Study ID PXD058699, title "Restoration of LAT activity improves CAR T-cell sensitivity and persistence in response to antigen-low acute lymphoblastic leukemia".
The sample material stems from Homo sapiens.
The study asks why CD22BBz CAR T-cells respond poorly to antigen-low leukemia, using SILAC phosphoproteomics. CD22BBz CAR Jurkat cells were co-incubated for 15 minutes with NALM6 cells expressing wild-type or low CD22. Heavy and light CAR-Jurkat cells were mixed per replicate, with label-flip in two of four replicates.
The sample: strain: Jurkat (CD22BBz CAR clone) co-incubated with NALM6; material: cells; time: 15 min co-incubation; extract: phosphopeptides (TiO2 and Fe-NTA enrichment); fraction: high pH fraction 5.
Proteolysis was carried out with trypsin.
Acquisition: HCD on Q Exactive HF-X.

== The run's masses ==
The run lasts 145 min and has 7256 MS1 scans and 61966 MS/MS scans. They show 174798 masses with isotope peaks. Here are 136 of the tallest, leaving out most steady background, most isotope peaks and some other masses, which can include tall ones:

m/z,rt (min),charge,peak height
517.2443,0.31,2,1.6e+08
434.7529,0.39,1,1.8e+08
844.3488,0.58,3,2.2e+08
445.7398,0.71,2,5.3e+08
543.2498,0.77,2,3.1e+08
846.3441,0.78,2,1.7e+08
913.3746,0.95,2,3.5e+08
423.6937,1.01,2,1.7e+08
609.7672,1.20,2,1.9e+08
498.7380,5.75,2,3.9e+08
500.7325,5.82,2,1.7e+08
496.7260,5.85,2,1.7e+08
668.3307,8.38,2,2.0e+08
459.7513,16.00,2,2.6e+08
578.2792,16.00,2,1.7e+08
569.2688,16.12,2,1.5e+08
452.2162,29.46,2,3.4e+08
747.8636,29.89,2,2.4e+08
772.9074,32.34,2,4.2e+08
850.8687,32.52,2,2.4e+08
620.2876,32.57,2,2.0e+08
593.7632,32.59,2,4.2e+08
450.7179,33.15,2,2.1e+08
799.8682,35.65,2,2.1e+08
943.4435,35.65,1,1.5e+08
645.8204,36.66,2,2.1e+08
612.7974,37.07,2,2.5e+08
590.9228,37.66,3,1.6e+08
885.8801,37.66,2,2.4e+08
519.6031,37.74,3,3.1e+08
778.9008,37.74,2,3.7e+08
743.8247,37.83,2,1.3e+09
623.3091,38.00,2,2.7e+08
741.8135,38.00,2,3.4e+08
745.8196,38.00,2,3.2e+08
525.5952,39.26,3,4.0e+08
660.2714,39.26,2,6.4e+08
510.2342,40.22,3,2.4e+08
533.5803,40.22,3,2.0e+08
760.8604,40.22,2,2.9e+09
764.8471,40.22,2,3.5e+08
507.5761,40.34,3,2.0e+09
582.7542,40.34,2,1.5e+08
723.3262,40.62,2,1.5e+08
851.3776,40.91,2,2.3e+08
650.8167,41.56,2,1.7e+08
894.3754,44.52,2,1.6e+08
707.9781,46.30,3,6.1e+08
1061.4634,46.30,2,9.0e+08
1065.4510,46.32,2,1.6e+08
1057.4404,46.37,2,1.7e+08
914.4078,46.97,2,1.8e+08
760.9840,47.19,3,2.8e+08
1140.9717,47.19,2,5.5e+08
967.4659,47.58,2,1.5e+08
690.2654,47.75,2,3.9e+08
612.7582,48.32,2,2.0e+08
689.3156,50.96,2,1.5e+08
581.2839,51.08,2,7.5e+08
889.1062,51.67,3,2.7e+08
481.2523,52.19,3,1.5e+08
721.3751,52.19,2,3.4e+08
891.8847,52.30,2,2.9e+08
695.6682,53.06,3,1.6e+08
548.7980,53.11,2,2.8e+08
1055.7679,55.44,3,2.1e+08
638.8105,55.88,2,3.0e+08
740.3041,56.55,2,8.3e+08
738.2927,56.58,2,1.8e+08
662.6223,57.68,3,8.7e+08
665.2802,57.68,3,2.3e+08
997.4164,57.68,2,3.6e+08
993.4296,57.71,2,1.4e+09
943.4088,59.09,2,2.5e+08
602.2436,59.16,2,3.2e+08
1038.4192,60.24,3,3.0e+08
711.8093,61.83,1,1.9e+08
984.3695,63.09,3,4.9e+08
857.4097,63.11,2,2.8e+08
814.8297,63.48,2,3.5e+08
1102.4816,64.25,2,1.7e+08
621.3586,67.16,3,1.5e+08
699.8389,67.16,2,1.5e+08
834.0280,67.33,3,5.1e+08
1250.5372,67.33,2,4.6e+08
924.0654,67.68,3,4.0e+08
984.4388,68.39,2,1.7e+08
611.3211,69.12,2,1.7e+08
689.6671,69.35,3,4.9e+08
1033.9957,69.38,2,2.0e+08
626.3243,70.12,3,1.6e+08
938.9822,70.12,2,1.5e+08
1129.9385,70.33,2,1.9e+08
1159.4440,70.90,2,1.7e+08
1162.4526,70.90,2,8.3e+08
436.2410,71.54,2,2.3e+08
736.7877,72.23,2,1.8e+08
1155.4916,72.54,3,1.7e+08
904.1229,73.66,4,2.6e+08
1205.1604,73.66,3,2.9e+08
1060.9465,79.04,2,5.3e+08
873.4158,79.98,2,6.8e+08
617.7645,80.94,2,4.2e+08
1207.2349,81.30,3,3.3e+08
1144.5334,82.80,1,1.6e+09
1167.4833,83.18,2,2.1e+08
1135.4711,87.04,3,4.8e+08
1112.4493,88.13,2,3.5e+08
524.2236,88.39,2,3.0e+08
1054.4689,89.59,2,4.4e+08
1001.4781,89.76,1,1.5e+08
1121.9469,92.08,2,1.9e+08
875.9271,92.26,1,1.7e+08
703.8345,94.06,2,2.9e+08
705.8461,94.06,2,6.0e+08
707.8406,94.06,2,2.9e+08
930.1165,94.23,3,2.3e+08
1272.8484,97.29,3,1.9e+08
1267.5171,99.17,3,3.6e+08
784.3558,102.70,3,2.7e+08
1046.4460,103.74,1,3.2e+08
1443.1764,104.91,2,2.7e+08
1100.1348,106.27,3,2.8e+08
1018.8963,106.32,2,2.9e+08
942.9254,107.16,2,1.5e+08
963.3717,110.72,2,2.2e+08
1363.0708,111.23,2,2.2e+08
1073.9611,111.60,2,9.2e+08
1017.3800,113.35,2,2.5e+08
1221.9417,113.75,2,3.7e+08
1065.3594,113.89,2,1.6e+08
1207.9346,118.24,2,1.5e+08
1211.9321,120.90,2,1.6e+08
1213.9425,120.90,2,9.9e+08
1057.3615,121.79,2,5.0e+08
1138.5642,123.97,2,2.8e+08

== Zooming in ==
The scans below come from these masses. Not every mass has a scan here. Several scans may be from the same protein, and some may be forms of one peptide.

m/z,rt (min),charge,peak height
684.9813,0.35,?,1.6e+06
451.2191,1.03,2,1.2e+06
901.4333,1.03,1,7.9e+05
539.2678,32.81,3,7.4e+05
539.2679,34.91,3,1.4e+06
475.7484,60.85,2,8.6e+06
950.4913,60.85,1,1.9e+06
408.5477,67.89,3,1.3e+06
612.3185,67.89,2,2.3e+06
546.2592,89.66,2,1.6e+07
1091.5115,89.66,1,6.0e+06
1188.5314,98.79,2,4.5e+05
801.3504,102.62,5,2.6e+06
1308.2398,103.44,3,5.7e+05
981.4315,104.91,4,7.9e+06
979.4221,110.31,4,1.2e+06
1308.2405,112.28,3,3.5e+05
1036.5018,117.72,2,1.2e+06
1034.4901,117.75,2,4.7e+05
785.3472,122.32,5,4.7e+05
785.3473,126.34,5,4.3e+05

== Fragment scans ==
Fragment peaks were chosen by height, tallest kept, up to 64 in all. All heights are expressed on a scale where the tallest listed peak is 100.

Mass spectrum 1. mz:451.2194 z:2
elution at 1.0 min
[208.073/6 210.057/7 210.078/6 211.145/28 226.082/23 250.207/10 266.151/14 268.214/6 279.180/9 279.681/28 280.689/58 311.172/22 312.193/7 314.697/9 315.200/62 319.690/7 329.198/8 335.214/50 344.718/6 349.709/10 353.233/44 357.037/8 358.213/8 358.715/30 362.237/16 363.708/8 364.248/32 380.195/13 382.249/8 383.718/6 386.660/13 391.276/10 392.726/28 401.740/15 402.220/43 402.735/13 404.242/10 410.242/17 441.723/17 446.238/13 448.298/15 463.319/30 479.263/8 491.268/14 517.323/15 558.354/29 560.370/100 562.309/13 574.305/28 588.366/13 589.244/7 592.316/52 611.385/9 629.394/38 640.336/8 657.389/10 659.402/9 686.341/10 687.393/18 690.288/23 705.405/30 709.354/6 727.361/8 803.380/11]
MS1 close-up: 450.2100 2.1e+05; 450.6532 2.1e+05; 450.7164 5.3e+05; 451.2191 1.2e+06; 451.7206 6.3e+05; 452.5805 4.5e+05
Rank 1: SSS[Phospho]PVNVK[Label:2H(4)]
Confidence: confident
Assignments: y2+ 250.207, y5++ 280.689, int. PVN 311.172, y6-H3PO4++ 315.200, y7-H3PO4++ 358.715, y3+ 364.248, int. PVNV 410.242, y4+ 463.319, y5+ 560.370, y6-H3PO4+ 629.394, y6-H2O+ 709.354, y6+ 727.361

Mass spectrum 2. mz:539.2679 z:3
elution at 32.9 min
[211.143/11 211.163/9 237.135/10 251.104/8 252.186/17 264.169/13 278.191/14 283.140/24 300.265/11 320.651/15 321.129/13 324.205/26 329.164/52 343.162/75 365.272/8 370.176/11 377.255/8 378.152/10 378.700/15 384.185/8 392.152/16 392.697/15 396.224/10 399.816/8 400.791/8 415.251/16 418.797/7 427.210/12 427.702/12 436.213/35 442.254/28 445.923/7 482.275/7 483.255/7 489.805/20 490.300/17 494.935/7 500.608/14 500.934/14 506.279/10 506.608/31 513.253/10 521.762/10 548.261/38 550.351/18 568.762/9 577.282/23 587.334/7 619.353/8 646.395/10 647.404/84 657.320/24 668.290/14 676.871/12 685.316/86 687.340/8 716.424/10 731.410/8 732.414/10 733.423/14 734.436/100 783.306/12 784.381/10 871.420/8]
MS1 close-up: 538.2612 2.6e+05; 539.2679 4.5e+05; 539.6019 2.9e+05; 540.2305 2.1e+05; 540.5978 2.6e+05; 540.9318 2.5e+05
Rank 1: S[Phospho]NHLNHVSPGQLTK[Label:2H(4)]
Confidence: confident
Assignments: int. HV 237.135, y2+ 252.186, int. PGQ 283.140, b3-H3PO4+ 321.129, y6++ 324.205, b6-H3PO4++ 343.162, y3+ 365.272, int. SPGQ 370.176, b6++ 392.152, b7-H3PO4++ 392.697, int. PGQL 396.224, b8-H3PO4++ 436.213, parent-H3PO4+++ 506.608, b10-H3PO4++ 513.253, b5-H3PO4+ 548.261, y5+ 550.351, b11-H3PO4++ 577.282, y6+ 647.404, b6-H3PO4+ 685.316, y7-H2O+ 716.424, y7+ 734.436, b7-H3PO4+ 784.381, b8-H3PO4+ 871.420

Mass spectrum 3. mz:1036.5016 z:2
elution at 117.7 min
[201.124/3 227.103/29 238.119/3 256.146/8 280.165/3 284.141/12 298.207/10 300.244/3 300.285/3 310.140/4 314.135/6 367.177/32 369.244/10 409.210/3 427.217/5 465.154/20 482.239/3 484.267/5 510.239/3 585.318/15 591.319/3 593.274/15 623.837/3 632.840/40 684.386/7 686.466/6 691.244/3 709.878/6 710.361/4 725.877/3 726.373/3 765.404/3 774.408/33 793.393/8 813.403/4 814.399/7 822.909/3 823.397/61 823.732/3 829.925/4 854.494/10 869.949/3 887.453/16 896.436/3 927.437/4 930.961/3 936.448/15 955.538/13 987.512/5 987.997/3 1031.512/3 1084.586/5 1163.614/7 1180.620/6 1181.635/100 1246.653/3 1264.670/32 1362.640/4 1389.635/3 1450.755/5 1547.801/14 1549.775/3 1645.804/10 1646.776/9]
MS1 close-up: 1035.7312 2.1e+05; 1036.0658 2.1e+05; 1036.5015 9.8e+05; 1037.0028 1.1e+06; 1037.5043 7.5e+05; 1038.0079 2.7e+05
Rank 1: LSPEPWT[Phospho]PETGLVTDAFK[Label:2H(4)]
Confidence: confident
Assignments: b2+ 201.124, int. PE 227.103, int. PW-CO 256.146, b3-H2O+ 280.165, int. PW 284.141, y2+ 298.207, int. SPE 314.135, y3+ 369.244, b4-H2O+ 409.210, b4+ 427.217, int. PWT[Phospho] 465.154, y4+ 484.267, int. PEPW 510.239, y5+ 585.318, y11++ 591.319, y12-H3PO4++ 632.840, y6+ 684.386, b6+ 710.361, y13-H3PO4++ 725.877, y13-H3PO4++ 13C 726.373, y14-H3PO4++ 774.408, b7-H3PO4+ 793.393, y14-H2O++ 814.399, y14++ 823.397, y8+ 854.494, y16-H3PO4++ 887.453, y16-H2O++ 927.437, y17-H3PO4++ 930.961, y16++ 936.448, y9+ 955.538, parent-H3PO4++ 987.512, y10+ 1084.586, y11-H2O+ 1163.614, y11+ 1181.635, y12-H3PO4+ 1264.670, y12+ 1362.640, y13-H3PO4+ 1450.755, y14-H3PO4+ 1547.801, y14+ 1645.804

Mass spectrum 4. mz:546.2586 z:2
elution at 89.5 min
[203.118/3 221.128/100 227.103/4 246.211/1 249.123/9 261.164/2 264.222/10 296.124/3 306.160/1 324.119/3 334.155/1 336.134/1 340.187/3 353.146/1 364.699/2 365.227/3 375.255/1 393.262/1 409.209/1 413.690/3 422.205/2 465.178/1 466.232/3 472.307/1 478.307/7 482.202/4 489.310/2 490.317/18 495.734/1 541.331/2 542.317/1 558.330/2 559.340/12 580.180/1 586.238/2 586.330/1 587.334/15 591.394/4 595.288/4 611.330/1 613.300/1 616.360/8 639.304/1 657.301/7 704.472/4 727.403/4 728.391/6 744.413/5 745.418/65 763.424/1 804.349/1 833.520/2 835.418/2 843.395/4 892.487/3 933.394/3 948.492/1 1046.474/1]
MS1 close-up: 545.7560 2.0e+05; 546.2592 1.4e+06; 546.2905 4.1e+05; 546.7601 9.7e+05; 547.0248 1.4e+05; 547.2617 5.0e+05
Rank 1: TFWS[Phospho]PELK[Label:2H(4)]
Confidence: confident
Assignments: a2+ 221.128, int. PE 227.103, y2-H2O+ 246.211, b2+ 249.123, y2+ 264.222, int. FW-CO 306.160, int. FW 334.155, int. PEL 340.187, y3-H2O+ 375.255, y3+ 393.262, y6-NH3++ 413.690, y6++ 422.205, y4-H2O+ 472.307, y4+ 490.317, y7++ 495.734, y5-H3PO4+ 559.340, int. WS[Phospho]PE 580.180, y5-H2O+ 639.304, y6-H3PO4+ 745.418, y6+ 843.395, y7-H3PO4+ 892.487

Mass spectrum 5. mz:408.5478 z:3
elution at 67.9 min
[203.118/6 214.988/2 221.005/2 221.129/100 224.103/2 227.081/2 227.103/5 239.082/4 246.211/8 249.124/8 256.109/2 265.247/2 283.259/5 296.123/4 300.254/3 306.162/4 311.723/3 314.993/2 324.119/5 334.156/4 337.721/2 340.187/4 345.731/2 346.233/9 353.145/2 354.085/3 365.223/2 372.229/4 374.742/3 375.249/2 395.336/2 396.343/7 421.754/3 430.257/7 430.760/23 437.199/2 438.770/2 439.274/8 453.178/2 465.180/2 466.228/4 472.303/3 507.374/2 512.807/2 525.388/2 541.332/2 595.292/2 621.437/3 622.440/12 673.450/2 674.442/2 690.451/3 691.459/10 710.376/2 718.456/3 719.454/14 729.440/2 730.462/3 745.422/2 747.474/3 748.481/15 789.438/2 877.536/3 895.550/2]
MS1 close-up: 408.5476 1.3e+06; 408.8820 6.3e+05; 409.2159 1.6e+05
Relative to scan 4, this peptide measures about 132.12 Da heavier. Shared peaks include that scan's b2+. Moved by the same mass: that scan's y2+ to 396.343 (y3+ here), y3+ to 525.388 (y4+ here), y4+ to 622.440 (y5+ here).
Rank 1: TFWS[Phospho]PELK[Label:2H(4)]K[Label:2H(4)]
Confidence: confident
Assignments: a2+ 221.129, int. PE 227.103, int. LK[Label:2H(4)] 246.211, b2+ 249.124, y2-H2O+ 265.247, y2+ 283.259, int. FW-CO 306.162, y5++ 311.723, int. FW 334.156, int. PEL 340.187, y6-H3PO4++ 346.233, int. WS[Phospho] 354.085, y3+ 396.343, y7-H3PO4++ 439.274, y4-H2O+ 507.374, y8-H3PO4++ 512.807, y4+ 525.388, y5+ 622.440, y6-H3PO4+ 691.459, y6+ 789.438, y7-H3PO4+ 877.536

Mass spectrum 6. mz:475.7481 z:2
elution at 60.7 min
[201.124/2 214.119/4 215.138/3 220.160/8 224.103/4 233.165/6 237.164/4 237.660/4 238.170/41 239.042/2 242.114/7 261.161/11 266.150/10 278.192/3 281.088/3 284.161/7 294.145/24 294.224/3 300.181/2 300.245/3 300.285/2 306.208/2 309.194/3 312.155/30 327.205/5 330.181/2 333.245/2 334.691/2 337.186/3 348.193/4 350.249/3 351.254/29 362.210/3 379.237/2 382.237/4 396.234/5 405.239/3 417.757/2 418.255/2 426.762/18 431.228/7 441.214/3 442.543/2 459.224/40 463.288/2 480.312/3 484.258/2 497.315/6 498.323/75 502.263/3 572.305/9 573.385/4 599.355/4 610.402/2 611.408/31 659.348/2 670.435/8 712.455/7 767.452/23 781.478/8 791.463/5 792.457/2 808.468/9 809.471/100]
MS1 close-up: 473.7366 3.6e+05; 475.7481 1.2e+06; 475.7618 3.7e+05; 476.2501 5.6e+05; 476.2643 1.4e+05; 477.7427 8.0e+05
Rank 1: AS[Phospho]TIFLSK[Label:2H(4)]
Confidence: confident
Assignments: y2-H2O+ 220.160, y2+ 238.170, b2+ 239.042, b3-H3PO4+ 242.114, y5++ 306.208, int. FLS-H2O 330.181, y3-H2O+ 333.245, int. FLS 348.193, y3+ 351.254, int. TIF 362.210, parent-H3PO4++ 426.762, y7-H2O++ 431.228, y4-H2O+ 480.312, y4+ 498.323, b5-H3PO4+ 502.263, y5+ 611.408, y6+ 712.455, y7-H3PO4+ 781.478

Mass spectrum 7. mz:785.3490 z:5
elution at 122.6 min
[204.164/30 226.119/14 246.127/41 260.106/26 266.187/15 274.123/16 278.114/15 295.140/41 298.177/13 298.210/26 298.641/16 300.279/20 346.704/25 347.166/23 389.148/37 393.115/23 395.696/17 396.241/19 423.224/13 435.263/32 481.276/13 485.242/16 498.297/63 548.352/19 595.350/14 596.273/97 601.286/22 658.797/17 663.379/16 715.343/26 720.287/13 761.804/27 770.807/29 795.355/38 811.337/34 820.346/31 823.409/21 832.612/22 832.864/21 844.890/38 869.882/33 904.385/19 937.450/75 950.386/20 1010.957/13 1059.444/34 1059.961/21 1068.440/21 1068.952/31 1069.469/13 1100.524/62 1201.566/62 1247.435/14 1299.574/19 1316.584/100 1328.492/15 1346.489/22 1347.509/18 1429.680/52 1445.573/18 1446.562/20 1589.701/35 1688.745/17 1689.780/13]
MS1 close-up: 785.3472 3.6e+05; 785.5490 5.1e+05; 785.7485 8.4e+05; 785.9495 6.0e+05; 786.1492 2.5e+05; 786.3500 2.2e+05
Rank 1: AK[Label:2H(4)]S[Phospho]PQPPVEEEDEHFDDTVVC[Carbamidomethyl]LDTYNC[Carbamidomethyl]DLHFK[Label:2H(4)]
Confidence: confident
Assignments: b2+ 204.164, int. PQ 226.119, int. C[Carbamidomethyl]L-CO 246.127, int. VC[Carbamidomethyl] 260.106, int. C[Carbamidomethyl]L 274.123, int. YN 278.114, b6-H3PO4++ 298.177, y2+ 298.210, b5++ 298.641, b7-H3PO4++ 346.704, b6++ 347.166, int. C[Carbamidomethyl]LD 389.148, int. S[Phospho]PQ 393.115, b7++ 395.696, b8-H3PO4++ 396.241, int. PPVE 423.224, y3+ 435.263, b5-H3PO4+ 498.297, y4+ 548.352, b6-H3PO4+ 595.350, b5+ 596.273, y9++ 601.286, y10++ 658.797, y5+ 663.379, y11++ 715.343, y12++ 795.355, b14-H2O++ 820.346, y6+ 823.409, y13++ 844.890, y7+ 937.450, b18-H2O++ 1059.444, y17++ 1059.961, b18++ 1068.440, y8+ 1100.524, y9+ 1201.566, y10-NH3+ 1299.574, y10+ 1316.584, y11+ 1429.680, y12+ 1589.701, y13+ 1688.745

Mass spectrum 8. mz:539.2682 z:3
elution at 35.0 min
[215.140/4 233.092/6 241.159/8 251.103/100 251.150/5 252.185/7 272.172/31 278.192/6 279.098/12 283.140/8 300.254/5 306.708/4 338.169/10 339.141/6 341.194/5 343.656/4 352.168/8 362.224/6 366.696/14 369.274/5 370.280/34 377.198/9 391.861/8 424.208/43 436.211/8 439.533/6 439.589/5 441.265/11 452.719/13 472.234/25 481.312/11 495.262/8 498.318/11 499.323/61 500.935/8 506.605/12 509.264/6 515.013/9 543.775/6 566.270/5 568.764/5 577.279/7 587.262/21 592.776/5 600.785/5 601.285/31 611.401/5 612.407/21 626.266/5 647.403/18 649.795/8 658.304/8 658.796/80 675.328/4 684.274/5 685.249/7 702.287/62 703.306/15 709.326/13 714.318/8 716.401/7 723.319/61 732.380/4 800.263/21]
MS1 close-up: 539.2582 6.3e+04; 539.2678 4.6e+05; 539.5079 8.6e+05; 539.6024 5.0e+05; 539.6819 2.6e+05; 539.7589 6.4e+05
Rank 1: SNHLNHVS[Phospho]PGQLTK[Label:2H(4)]
Confidence: possible
Assignments: y2+ 252.185, b3+ 339.141, b6-NH3++ 343.656, b6++ 352.168, b8-H3PO4++ 436.211, parent-H3PO4+++ 506.605, b5+ 566.270, b11-H3PO4++ 577.279, b11++ 626.266, y6+ 647.403

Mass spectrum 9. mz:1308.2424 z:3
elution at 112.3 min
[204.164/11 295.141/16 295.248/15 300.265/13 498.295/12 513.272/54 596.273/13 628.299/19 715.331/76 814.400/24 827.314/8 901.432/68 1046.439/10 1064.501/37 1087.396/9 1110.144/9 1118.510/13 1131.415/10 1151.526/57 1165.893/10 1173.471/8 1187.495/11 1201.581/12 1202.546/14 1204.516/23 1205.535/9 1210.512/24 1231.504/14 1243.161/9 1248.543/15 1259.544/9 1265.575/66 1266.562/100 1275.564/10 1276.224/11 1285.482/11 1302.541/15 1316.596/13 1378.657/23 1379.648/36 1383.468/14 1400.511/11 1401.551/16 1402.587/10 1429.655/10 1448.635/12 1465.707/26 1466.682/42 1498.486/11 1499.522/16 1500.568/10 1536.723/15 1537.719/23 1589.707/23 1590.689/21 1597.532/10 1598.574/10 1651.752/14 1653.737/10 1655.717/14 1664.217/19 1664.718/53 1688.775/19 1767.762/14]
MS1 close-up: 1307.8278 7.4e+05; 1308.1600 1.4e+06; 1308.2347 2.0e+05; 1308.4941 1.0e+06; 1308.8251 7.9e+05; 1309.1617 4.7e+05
Same neutral mass as scan 7, in a different charge state, but 10 min earlier. Shared peaks include scan 7's b2+, b5+, y9+, y10+, y11+, y11++, y12+ and y13+.
Rank 1: AK[Label:2H(4)]S[Phospho]PQPPVEEEDEHFDDTVVC[Carbamidomethyl]LDTYNC[Carbamidomethyl]DLHFK[Label:2H(4)]
Confidence: probable
Assignments: b2+ 204.164, b5-H3PO4+ 498.295, b5+ 596.273, y11++ 715.331, b20-H3PO4++ 1118.510, y9+ 1201.581, b11-NH3+ 1259.544, y20++ 1266.562, parent-H3PO4+++ 1275.564, parent-NH3+++ 1302.541, y10+ 1316.596, y11+ 1429.655, y12+ 1589.707, y27-NH3++ 1655.717, y27++ 1664.217, y27++ 13C 1664.718, y13+ 1688.775, y29-H2O++ 1767.762

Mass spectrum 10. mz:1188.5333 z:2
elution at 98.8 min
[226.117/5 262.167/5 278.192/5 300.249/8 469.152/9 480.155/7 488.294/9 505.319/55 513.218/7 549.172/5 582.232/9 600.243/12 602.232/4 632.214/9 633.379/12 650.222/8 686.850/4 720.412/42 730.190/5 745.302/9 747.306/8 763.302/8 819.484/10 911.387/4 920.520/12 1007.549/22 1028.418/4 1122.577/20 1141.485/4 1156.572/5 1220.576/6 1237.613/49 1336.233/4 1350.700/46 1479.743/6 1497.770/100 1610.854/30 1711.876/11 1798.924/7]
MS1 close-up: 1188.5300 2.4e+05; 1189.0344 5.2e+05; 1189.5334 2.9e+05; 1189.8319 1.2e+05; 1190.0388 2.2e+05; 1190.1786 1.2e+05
Rank 1: YS[Phospho]SC[Carbamidomethyl]STIFLDDSTVSQPNLR[Label:13C(6)]
Confidence: possible
Alternatives: YSS[Phospho]C[Carbamidomethyl]STIFLDDSTVSQPNLR[Label:13C(6)] - possible
Assignments under the best match: int. QP 226.117, b4-H3PO4+ 480.155, y4-NH3+ 488.294, y4+ 505.319, y5+ 633.379, y6+ 720.412, y7+ 819.484, y8+ 920.520, y9+ 1007.549, y10+ 1122.577, y11-NH3+ 1220.576, y11+ 1237.613, y12+ 1350.700, y13-H2O+ 1479.743, y13+ 1497.770, y14+ 1610.854, y15+ 1711.876, y16+ 1798.924

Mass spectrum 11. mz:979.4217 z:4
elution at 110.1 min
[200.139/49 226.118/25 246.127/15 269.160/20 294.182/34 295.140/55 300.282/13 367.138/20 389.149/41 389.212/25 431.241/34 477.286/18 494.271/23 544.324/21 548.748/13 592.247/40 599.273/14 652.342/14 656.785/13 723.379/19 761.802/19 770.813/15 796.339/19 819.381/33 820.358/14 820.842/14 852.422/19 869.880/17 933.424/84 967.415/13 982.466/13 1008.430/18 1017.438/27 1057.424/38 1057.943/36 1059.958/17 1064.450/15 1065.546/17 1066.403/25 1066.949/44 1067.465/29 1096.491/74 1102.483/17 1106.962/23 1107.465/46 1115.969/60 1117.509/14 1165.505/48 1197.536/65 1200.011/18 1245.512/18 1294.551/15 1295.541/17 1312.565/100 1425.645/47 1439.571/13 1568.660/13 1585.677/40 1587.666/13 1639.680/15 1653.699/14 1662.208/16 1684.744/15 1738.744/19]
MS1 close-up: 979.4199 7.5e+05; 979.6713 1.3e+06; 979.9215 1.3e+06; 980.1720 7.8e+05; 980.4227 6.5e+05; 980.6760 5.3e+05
Rank 1: AKS[Phospho]PQPPVEEEDEHFDDTVVC[Carbamidomethyl]LDTYNC[Carbamidomethyl]DLHFK
Confidence: confident
Assignments: b2+ 200.139, int. PQ 226.118, b3-H3PO4+ 269.160, y2+ 294.182, b3+ 367.138, int. C[Carbamidomethyl]LD 389.149, y3+ 431.241, b5-H3PO4+ 494.271, y4+ 544.324, y8++ 548.748, b5+ 592.247, y9++ 599.273, y10++ 656.785, y6+ 819.381, y7+ 933.424, b18-H3PO4++ 1017.438, b18-H2O++ 1057.424, y8+ 1096.491, b19-H2O++ 1106.962, b19-H2O++ 13C 1107.465, b19++ 1115.969, b20++ 1165.505, y9+ 1197.536, b21++ 1245.512, y10-H2O+ 1294.551, y10-NH3+ 1295.541, y10+ 1312.565, y11+ 1425.645, y12-NH3+ 1568.660, y12+ 1585.677, y27++ 1662.208, y13+ 1684.744

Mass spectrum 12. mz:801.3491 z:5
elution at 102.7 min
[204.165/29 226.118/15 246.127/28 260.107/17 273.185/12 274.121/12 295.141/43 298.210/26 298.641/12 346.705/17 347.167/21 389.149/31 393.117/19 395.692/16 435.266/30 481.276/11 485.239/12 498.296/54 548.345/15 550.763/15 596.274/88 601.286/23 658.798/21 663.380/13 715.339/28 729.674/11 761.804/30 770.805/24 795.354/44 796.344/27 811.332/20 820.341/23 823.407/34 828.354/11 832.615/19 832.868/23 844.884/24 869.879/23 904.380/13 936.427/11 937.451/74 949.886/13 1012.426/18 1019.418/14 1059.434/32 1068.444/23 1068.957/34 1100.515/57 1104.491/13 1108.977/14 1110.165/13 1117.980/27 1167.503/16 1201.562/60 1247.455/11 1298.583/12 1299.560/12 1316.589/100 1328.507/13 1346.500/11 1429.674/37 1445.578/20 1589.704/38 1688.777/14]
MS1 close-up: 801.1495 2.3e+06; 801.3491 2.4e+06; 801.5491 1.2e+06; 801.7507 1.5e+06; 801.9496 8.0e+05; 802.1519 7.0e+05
Relative to scan 7, this peptide measures about 80.00 Da heavier. Recurring here: scan 7's y10+, y10++, y11+, y11++, y12+, y12++, y13+ and y13++.
Rank 1: AK[Label:2H(4)]S[Phospho]PQPPVEEEDEHFDDT[Phospho]VVC[Carbamidomethyl]LDTYNC[Carbamidomethyl]DLHFK[Label:2H(4)]
Confidence: probable
Assignments: b2+ 204.165, int. PQ 226.118, int. C[Carbamidomethyl]L-CO 246.127, int. VC[Carbamidomethyl] 260.107, b3-H3PO4+ 273.185, int. C[Carbamidomethyl]L 274.121, y2+ 298.210, b5++ 298.641, b7-H3PO4++ 346.705, b6++ 347.167, int. C[Carbamidomethyl]LD 389.149, int. S[Phospho]PQ 393.117, b7++ 395.692, y3+ 435.266, b5-H3PO4+ 498.296, y4+ 548.345, y8++ 550.763, b5+ 596.274, y9++ 601.286, y10++ 658.798, y5+ 663.380, y11++ 715.339, y12++ 795.354, y6+ 823.407, y19+++ 828.354, y13++ 844.884, y7+ 937.451, b18-H3PO4++ 1059.434, y8+ 1100.515, b19-H3PO4++ 1108.977, y9+ 1201.562, y10-H2O+ 1298.583, y10-NH3+ 1299.560, y10+ 1316.589, y11+ 1429.674, y12+ 1589.704, y13+ 1688.777

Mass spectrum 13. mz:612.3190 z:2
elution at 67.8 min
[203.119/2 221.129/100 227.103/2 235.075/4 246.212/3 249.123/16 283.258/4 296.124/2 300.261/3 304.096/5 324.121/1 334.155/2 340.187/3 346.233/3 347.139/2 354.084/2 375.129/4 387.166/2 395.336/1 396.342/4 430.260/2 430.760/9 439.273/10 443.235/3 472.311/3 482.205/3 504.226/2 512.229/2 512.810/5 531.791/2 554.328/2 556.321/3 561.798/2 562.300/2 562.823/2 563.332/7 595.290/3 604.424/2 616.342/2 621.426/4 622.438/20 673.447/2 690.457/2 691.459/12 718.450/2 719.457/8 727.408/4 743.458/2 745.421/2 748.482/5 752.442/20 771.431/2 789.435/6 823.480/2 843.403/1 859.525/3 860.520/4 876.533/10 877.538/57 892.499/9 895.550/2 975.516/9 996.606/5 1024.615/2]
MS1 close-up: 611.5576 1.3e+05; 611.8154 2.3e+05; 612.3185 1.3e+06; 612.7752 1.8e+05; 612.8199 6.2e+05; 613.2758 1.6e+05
Same neutral mass as scan 5, in a different charge state and at about the same time. Shared peaks include that scan's b2+, y2+, y3+, y5+ and y6+.
Rank 1: TFWS[Phospho]PELK[Label:2H(4)]K[Label:2H(4)]
Confidence: confident
Assignments: a2+ 221.129, int. PE 227.103, int. LK[Label:2H(4)] 246.212, b2+ 249.123, y2+ 283.258, int. FW 334.155, int. PEL 340.187, y6-H3PO4++ 346.233, int. WS[Phospho] 354.084, y3+ 396.342, y7-H3PO4++ 439.273, b4-H3PO4+ 504.226, y8-H3PO4++ 512.810, y8++ 561.798, y8++ 13C 562.300, parent-H3PO4++ 563.332, y5-H2O+ 604.424, y5+ 622.438, y6-H3PO4+ 691.459, y6-H2O+ 771.431, y6+ 789.435, b7-H3PO4+ 843.403, y7-H3PO4+ 877.538, y7+ 975.516, y8-H3PO4+ 1024.615

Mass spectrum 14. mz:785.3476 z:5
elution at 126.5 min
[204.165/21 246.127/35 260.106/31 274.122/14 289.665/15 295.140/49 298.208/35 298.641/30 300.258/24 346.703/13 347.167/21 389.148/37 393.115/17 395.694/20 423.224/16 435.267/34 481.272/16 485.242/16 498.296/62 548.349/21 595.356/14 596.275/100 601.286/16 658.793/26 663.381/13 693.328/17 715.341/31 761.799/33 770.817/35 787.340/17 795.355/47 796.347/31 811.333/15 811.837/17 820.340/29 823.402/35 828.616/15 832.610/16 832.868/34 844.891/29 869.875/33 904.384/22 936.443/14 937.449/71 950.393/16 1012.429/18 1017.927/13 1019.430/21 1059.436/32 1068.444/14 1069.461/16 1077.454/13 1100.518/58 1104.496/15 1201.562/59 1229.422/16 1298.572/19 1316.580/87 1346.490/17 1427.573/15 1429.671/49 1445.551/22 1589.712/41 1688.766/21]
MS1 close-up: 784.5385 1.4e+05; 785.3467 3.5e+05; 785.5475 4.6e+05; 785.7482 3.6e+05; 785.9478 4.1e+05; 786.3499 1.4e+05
Same neutral mass as scan 9, in a different charge state, but 14 min later. Shared peaks include that scan's b2+, b5+, y9+, y10+, y11+, y11++, y12+ and y13+.
Rank 1: AK[Label:2H(4)]S[Phospho]PQPPVEEEDEHFDDTVVC[Carbamidomethyl]LDTYNC[Carbamidomethyl]DLHFK[Label:2H(4)]
Confidence: confident
Assignments: b2+ 204.165, int. C[Carbamidomethyl]L-CO 246.127, int. VC[Carbamidomethyl] 260.106, int. C[Carbamidomethyl]L 274.122, y2+ 298.208, b5++ 298.641, b7-H3PO4++ 346.703, b6++ 347.167, int. C[Carbamidomethyl]LD 389.148, int. S[Phospho]PQ 393.115, b7++ 395.694, int. PPVE 423.224, y3+ 435.267, b5-H3PO4+ 498.296, y4+ 548.349, b6-H3PO4+ 595.356, b5+ 596.275, y9++ 601.286, y10++ 658.793, y5+ 663.381, b6+ 693.328, y11++ 715.341, y12++ 795.355, y6+ 823.402, y13++ 844.891, y15-NH3++ 936.443, y7+ 937.449, b17++ 1017.927, b18-H2O++ 1059.436, b18++ 1068.444, y8+ 1100.518, y9+ 1201.562, y10-H2O+ 1298.572, y10+ 1316.580, y11+ 1429.671, y12+ 1589.712, y13+ 1688.766

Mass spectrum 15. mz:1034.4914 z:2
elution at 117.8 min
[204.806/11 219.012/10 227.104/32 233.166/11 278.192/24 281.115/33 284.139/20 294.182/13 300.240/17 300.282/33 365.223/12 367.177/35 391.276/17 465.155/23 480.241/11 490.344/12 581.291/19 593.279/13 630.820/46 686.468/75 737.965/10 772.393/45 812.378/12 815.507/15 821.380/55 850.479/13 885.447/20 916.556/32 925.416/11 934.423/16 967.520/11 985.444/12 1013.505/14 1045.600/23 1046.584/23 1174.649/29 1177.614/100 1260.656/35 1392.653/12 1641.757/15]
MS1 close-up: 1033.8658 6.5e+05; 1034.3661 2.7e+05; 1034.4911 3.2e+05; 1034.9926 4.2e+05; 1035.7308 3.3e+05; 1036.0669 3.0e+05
Against scan 3, this peptide measures about 4.02 Da lighter. Shifted by that mass: scan 3's y2+ to 294.182, y3+ to 365.223, y4+ to 480.241, y5+ to 581.291, y8+ to 850.479.
Rank 1: LSPEPWT[Phospho]PETGLVTDAFK
Confidence: confident
Assignments: int. PE 227.104, int. PW 284.139, y2+ 294.182, y3+ 365.223, int. PWT[Phospho] 465.155, y4+ 480.241, y5+ 581.291, y12-H3PO4++ 630.820, y14-H3PO4++ 772.393, y14-H2O++ 812.378, y14++ 821.380, y8+ 850.479, y16-H3PO4++ 885.447, y16-H2O++ 925.416, y16++ 934.423, y11+ 1177.614, y12-H3PO4+ 1260.656, y14+ 1641.757

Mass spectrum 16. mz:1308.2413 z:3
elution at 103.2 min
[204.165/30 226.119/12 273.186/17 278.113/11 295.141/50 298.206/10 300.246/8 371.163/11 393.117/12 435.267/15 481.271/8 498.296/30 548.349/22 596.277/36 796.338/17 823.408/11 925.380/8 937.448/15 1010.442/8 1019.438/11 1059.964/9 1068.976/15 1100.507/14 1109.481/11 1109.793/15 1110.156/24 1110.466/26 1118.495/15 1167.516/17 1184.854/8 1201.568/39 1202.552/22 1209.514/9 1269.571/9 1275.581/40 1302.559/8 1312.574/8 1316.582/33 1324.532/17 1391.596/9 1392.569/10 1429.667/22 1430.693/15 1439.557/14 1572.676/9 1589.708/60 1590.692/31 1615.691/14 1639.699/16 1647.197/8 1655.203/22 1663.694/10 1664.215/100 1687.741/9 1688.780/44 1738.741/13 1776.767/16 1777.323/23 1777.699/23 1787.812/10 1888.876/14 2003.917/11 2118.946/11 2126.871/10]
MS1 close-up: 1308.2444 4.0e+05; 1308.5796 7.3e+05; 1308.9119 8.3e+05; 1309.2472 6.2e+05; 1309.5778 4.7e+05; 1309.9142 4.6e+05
Same neutral mass as scan 14, at another charge, but 23 min earlier. Shared peaks include that scan's y6+, y7+, y8+, y9+, y10+, y11+, y12+ and y13+.
Rank 1: AK[Label:2H(4)]S[Phospho]PQPPVEEEDEHFDDTVVC[Carbamidomethyl]LDTYNC[Carbamidomethyl]DLHFK[Label:2H(4)]
Confidence: confident
Assignments: b2+ 204.165, int. PQ 226.119, b3-H3PO4+ 273.186, int. YN 278.113, y2+ 298.206, b3+ 371.163, int. S[Phospho]PQ 393.117, y3+ 435.267, b5-H3PO4+ 498.296, y4+ 548.349, b5+ 596.277, y6+ 823.408, y7+ 937.448, b18-H3PO4++ 1019.438, y17++ 1059.964, b19-H3PO4++ 1068.976, y8+ 1100.507, b19-NH3++ 1109.481, b20++ 1167.516, y29+++ 1184.854, y9+ 1201.568, parent-H3PO4+++ 1275.581, parent-NH3+++ 1302.559, b23-H3PO4++ 1312.574, y10+ 1316.582, b12+ 1391.596, y11+ 1429.667, y12-NH3+ 1572.676, y12+ 1589.708, y26++ 1615.691, b14-H2O+ 1639.699, y27-H2O++ 1655.203, y27++ 1664.215, y13+ 1688.780, y29++ 1776.767, y14+ 1787.812, y15+ 1888.876, y16+ 2003.917, y17+ 2118.946

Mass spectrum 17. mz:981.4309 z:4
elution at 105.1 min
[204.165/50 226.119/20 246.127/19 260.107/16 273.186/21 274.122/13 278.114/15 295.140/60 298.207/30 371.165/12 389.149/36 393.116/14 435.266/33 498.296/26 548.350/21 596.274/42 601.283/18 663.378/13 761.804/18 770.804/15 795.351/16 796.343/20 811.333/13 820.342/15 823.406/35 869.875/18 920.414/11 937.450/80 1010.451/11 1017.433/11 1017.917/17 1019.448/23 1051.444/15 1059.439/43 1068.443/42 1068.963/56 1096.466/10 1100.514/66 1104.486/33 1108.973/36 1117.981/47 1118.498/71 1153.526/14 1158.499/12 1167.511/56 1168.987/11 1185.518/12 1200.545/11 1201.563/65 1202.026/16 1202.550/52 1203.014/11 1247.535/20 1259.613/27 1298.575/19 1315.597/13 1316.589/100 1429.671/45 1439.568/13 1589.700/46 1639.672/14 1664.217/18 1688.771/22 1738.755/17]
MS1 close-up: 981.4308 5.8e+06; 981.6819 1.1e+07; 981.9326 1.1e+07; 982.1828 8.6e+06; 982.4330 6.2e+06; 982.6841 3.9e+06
The same neutral mass as scan 14, at another charge, but 21 min earlier. Shared peaks include scan 14's y8+, y9+, y9++, y10+, y11+, y12+, y12++ and y13+.
Rank 1: AK[Label:2H(4)]S[Phospho]PQPPVEEEDEHFDDTVVC[Carbamidomethyl]LDTYNC[Carbamidomethyl]DLHFK[Label:2H(4)]
Confidence: confident
Assignments: b2+ 204.165, int. PQ 226.119, int. C[Carbamidomethyl]L-CO 246.127, int. VC[Carbamidomethyl] 260.107, b3-H3PO4+ 273.186, int. C[Carbamidomethyl]L 274.122, int. YN 278.114, y2+ 298.207, b3+ 371.165, int. C[Carbamidomethyl]LD 389.149, int. S[Phospho]PQ 393.116, y3+ 435.266, b5-H3PO4+ 498.296, y4+ 548.350, b5+ 596.274, y9++ 601.283, y5+ 663.378, y12++ 795.351, y6+ 823.406, y7+ 937.450, b17++ 1017.917, b18-H3PO4++ 1019.448, b18-H2O++ 1059.439, b18++ 1068.443, y8+ 1100.514, b19-H2O++ 1108.973, b19++ 1117.981, b20-H2O++ 1158.499, b20++ 1167.511, y9+ 1201.563, b21++ 1247.535, y10-H2O+ 1298.575, y10+ 1316.589, y11+ 1429.671, y12+ 1589.700, y27++ 1664.217, y13+ 1688.771

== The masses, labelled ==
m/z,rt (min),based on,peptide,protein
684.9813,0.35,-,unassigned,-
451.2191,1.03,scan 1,SSS[Phospho]PVNVK[Label:2H(4)],HNRNPU
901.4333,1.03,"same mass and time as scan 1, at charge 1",SSS[Phospho]PVNVK[Label:2H(4)],HNRNPU
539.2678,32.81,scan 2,S[Phospho]NHLNHVSPGQLTK[Label:2H(4)],CCNYL1
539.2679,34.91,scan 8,SNHLNHVS[Phospho]PGQLTK[Label:2H(4)] (uncertain),"CCNYL1, if the peptide is right"
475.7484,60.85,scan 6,AS[Phospho]TIFLSK[Label:2H(4)],CCNYL1 (or a close relative)
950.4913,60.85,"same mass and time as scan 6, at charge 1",AS[Phospho]TIFLSK[Label:2H(4)],CCNYL1 (or a close relative)
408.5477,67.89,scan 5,TFWS[Phospho]PELK[Label:2H(4)]K[Label:2H(4)],ERC2 (or a close relative)
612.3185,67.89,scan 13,TFWS[Phospho]PELK[Label:2H(4)]K[Label:2H(4)],ERC2 (or a close relative)
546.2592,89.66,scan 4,TFWS[Phospho]PELK[Label:2H(4)],ERC2 (or a close relative)
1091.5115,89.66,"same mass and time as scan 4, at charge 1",TFWS[Phospho]PELK[Label:2H(4)],ERC2 (or a close relative)
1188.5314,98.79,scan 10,YS[Phospho]SC[Carbamidomethyl]STIFLDDSTVSQPNLR[Label:13C(6)] (site uncertain),CCNYL1
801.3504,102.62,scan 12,AK[Label:2H(4)]S[Phospho]PQPPVEEEDEHFDDT[Phospho]VVC[Carbamidomethyl]LDTYNC[Carbamidomethyl]DLHFK[Label:2H(4)],HNRNPU
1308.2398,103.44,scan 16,AK[Label:2H(4)]S[Phospho]PQPPVEEEDEHFDDTVVC[Carbamidomethyl]LDTYNC[Carbamidomethyl]DLHFK[Label:2H(4)],HNRNPU
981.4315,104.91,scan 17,AK[Label:2H(4)]S[Phospho]PQPPVEEEDEHFDDTVVC[Carbamidomethyl]LDTYNC[Carbamidomethyl]DLHFK[Label:2H(4)],HNRNPU
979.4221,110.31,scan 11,AKS[Phospho]PQPPVEEEDEHFDDTVVC[Carbamidomethyl]LDTYNC[Carbamidomethyl]DLHFK,HNRNPU
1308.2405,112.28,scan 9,AK[Label:2H(4)]S[Phospho]PQPPVEEEDEHFDDTVVC[Carbamidomethyl]LDTYNC[Carbamidomethyl]DLHFK[Label:2H(4)],HNRNPU
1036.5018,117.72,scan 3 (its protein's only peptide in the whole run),LSPEPWT[Phospho]PETGLVTDAFK[Label:2H(4)],ACSL3 (or a close relative) (rests on one peptide)
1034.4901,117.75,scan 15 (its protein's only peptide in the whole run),LSPEPWT[Phospho]PETGLVTDAFK,ACSL3 (or a close relative) (rests on one peptide)
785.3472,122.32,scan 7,AK[Label:2H(4)]S[Phospho]PQPPVEEEDEHFDDTVVC[Carbamidomethyl]LDTYNC[Carbamidomethyl]DLHFK[Label:2H(4)],HNRNPU
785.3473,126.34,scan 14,AK[Label:2H(4)]S[Phospho]PQPPVEEEDEHFDDTVVC[Carbamidomethyl]LDTYNC[Carbamidomethyl]DLHFK[Label:2H(4)],HNRNPU

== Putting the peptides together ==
- Scans 1, 7, 9, 11, 12, 14, 16 and 17: 2 peptides of Heterogeneous nuclear ribonucleoprotein U (HNRNPU, Q00839). These scans cover residues 2-9 and 269-300 of its 825 residues.
- Scans 2, 6 and 10: 3 peptides of Cyclin-Y-like protein 1 (CCNYL1, Q8N7R7). These scans cover residues 87-94, 105-118 and 120-139 of its 359 residues. 1 of the peptides could also come from a close relative. Scan 8 may belong here too.
- Scans 4, 5 and 13: 2 peptides of ERC protein 2 (ERC2, O15083). These scans cover residues 184-192 of its 957 residues. Each could also come from a close relative.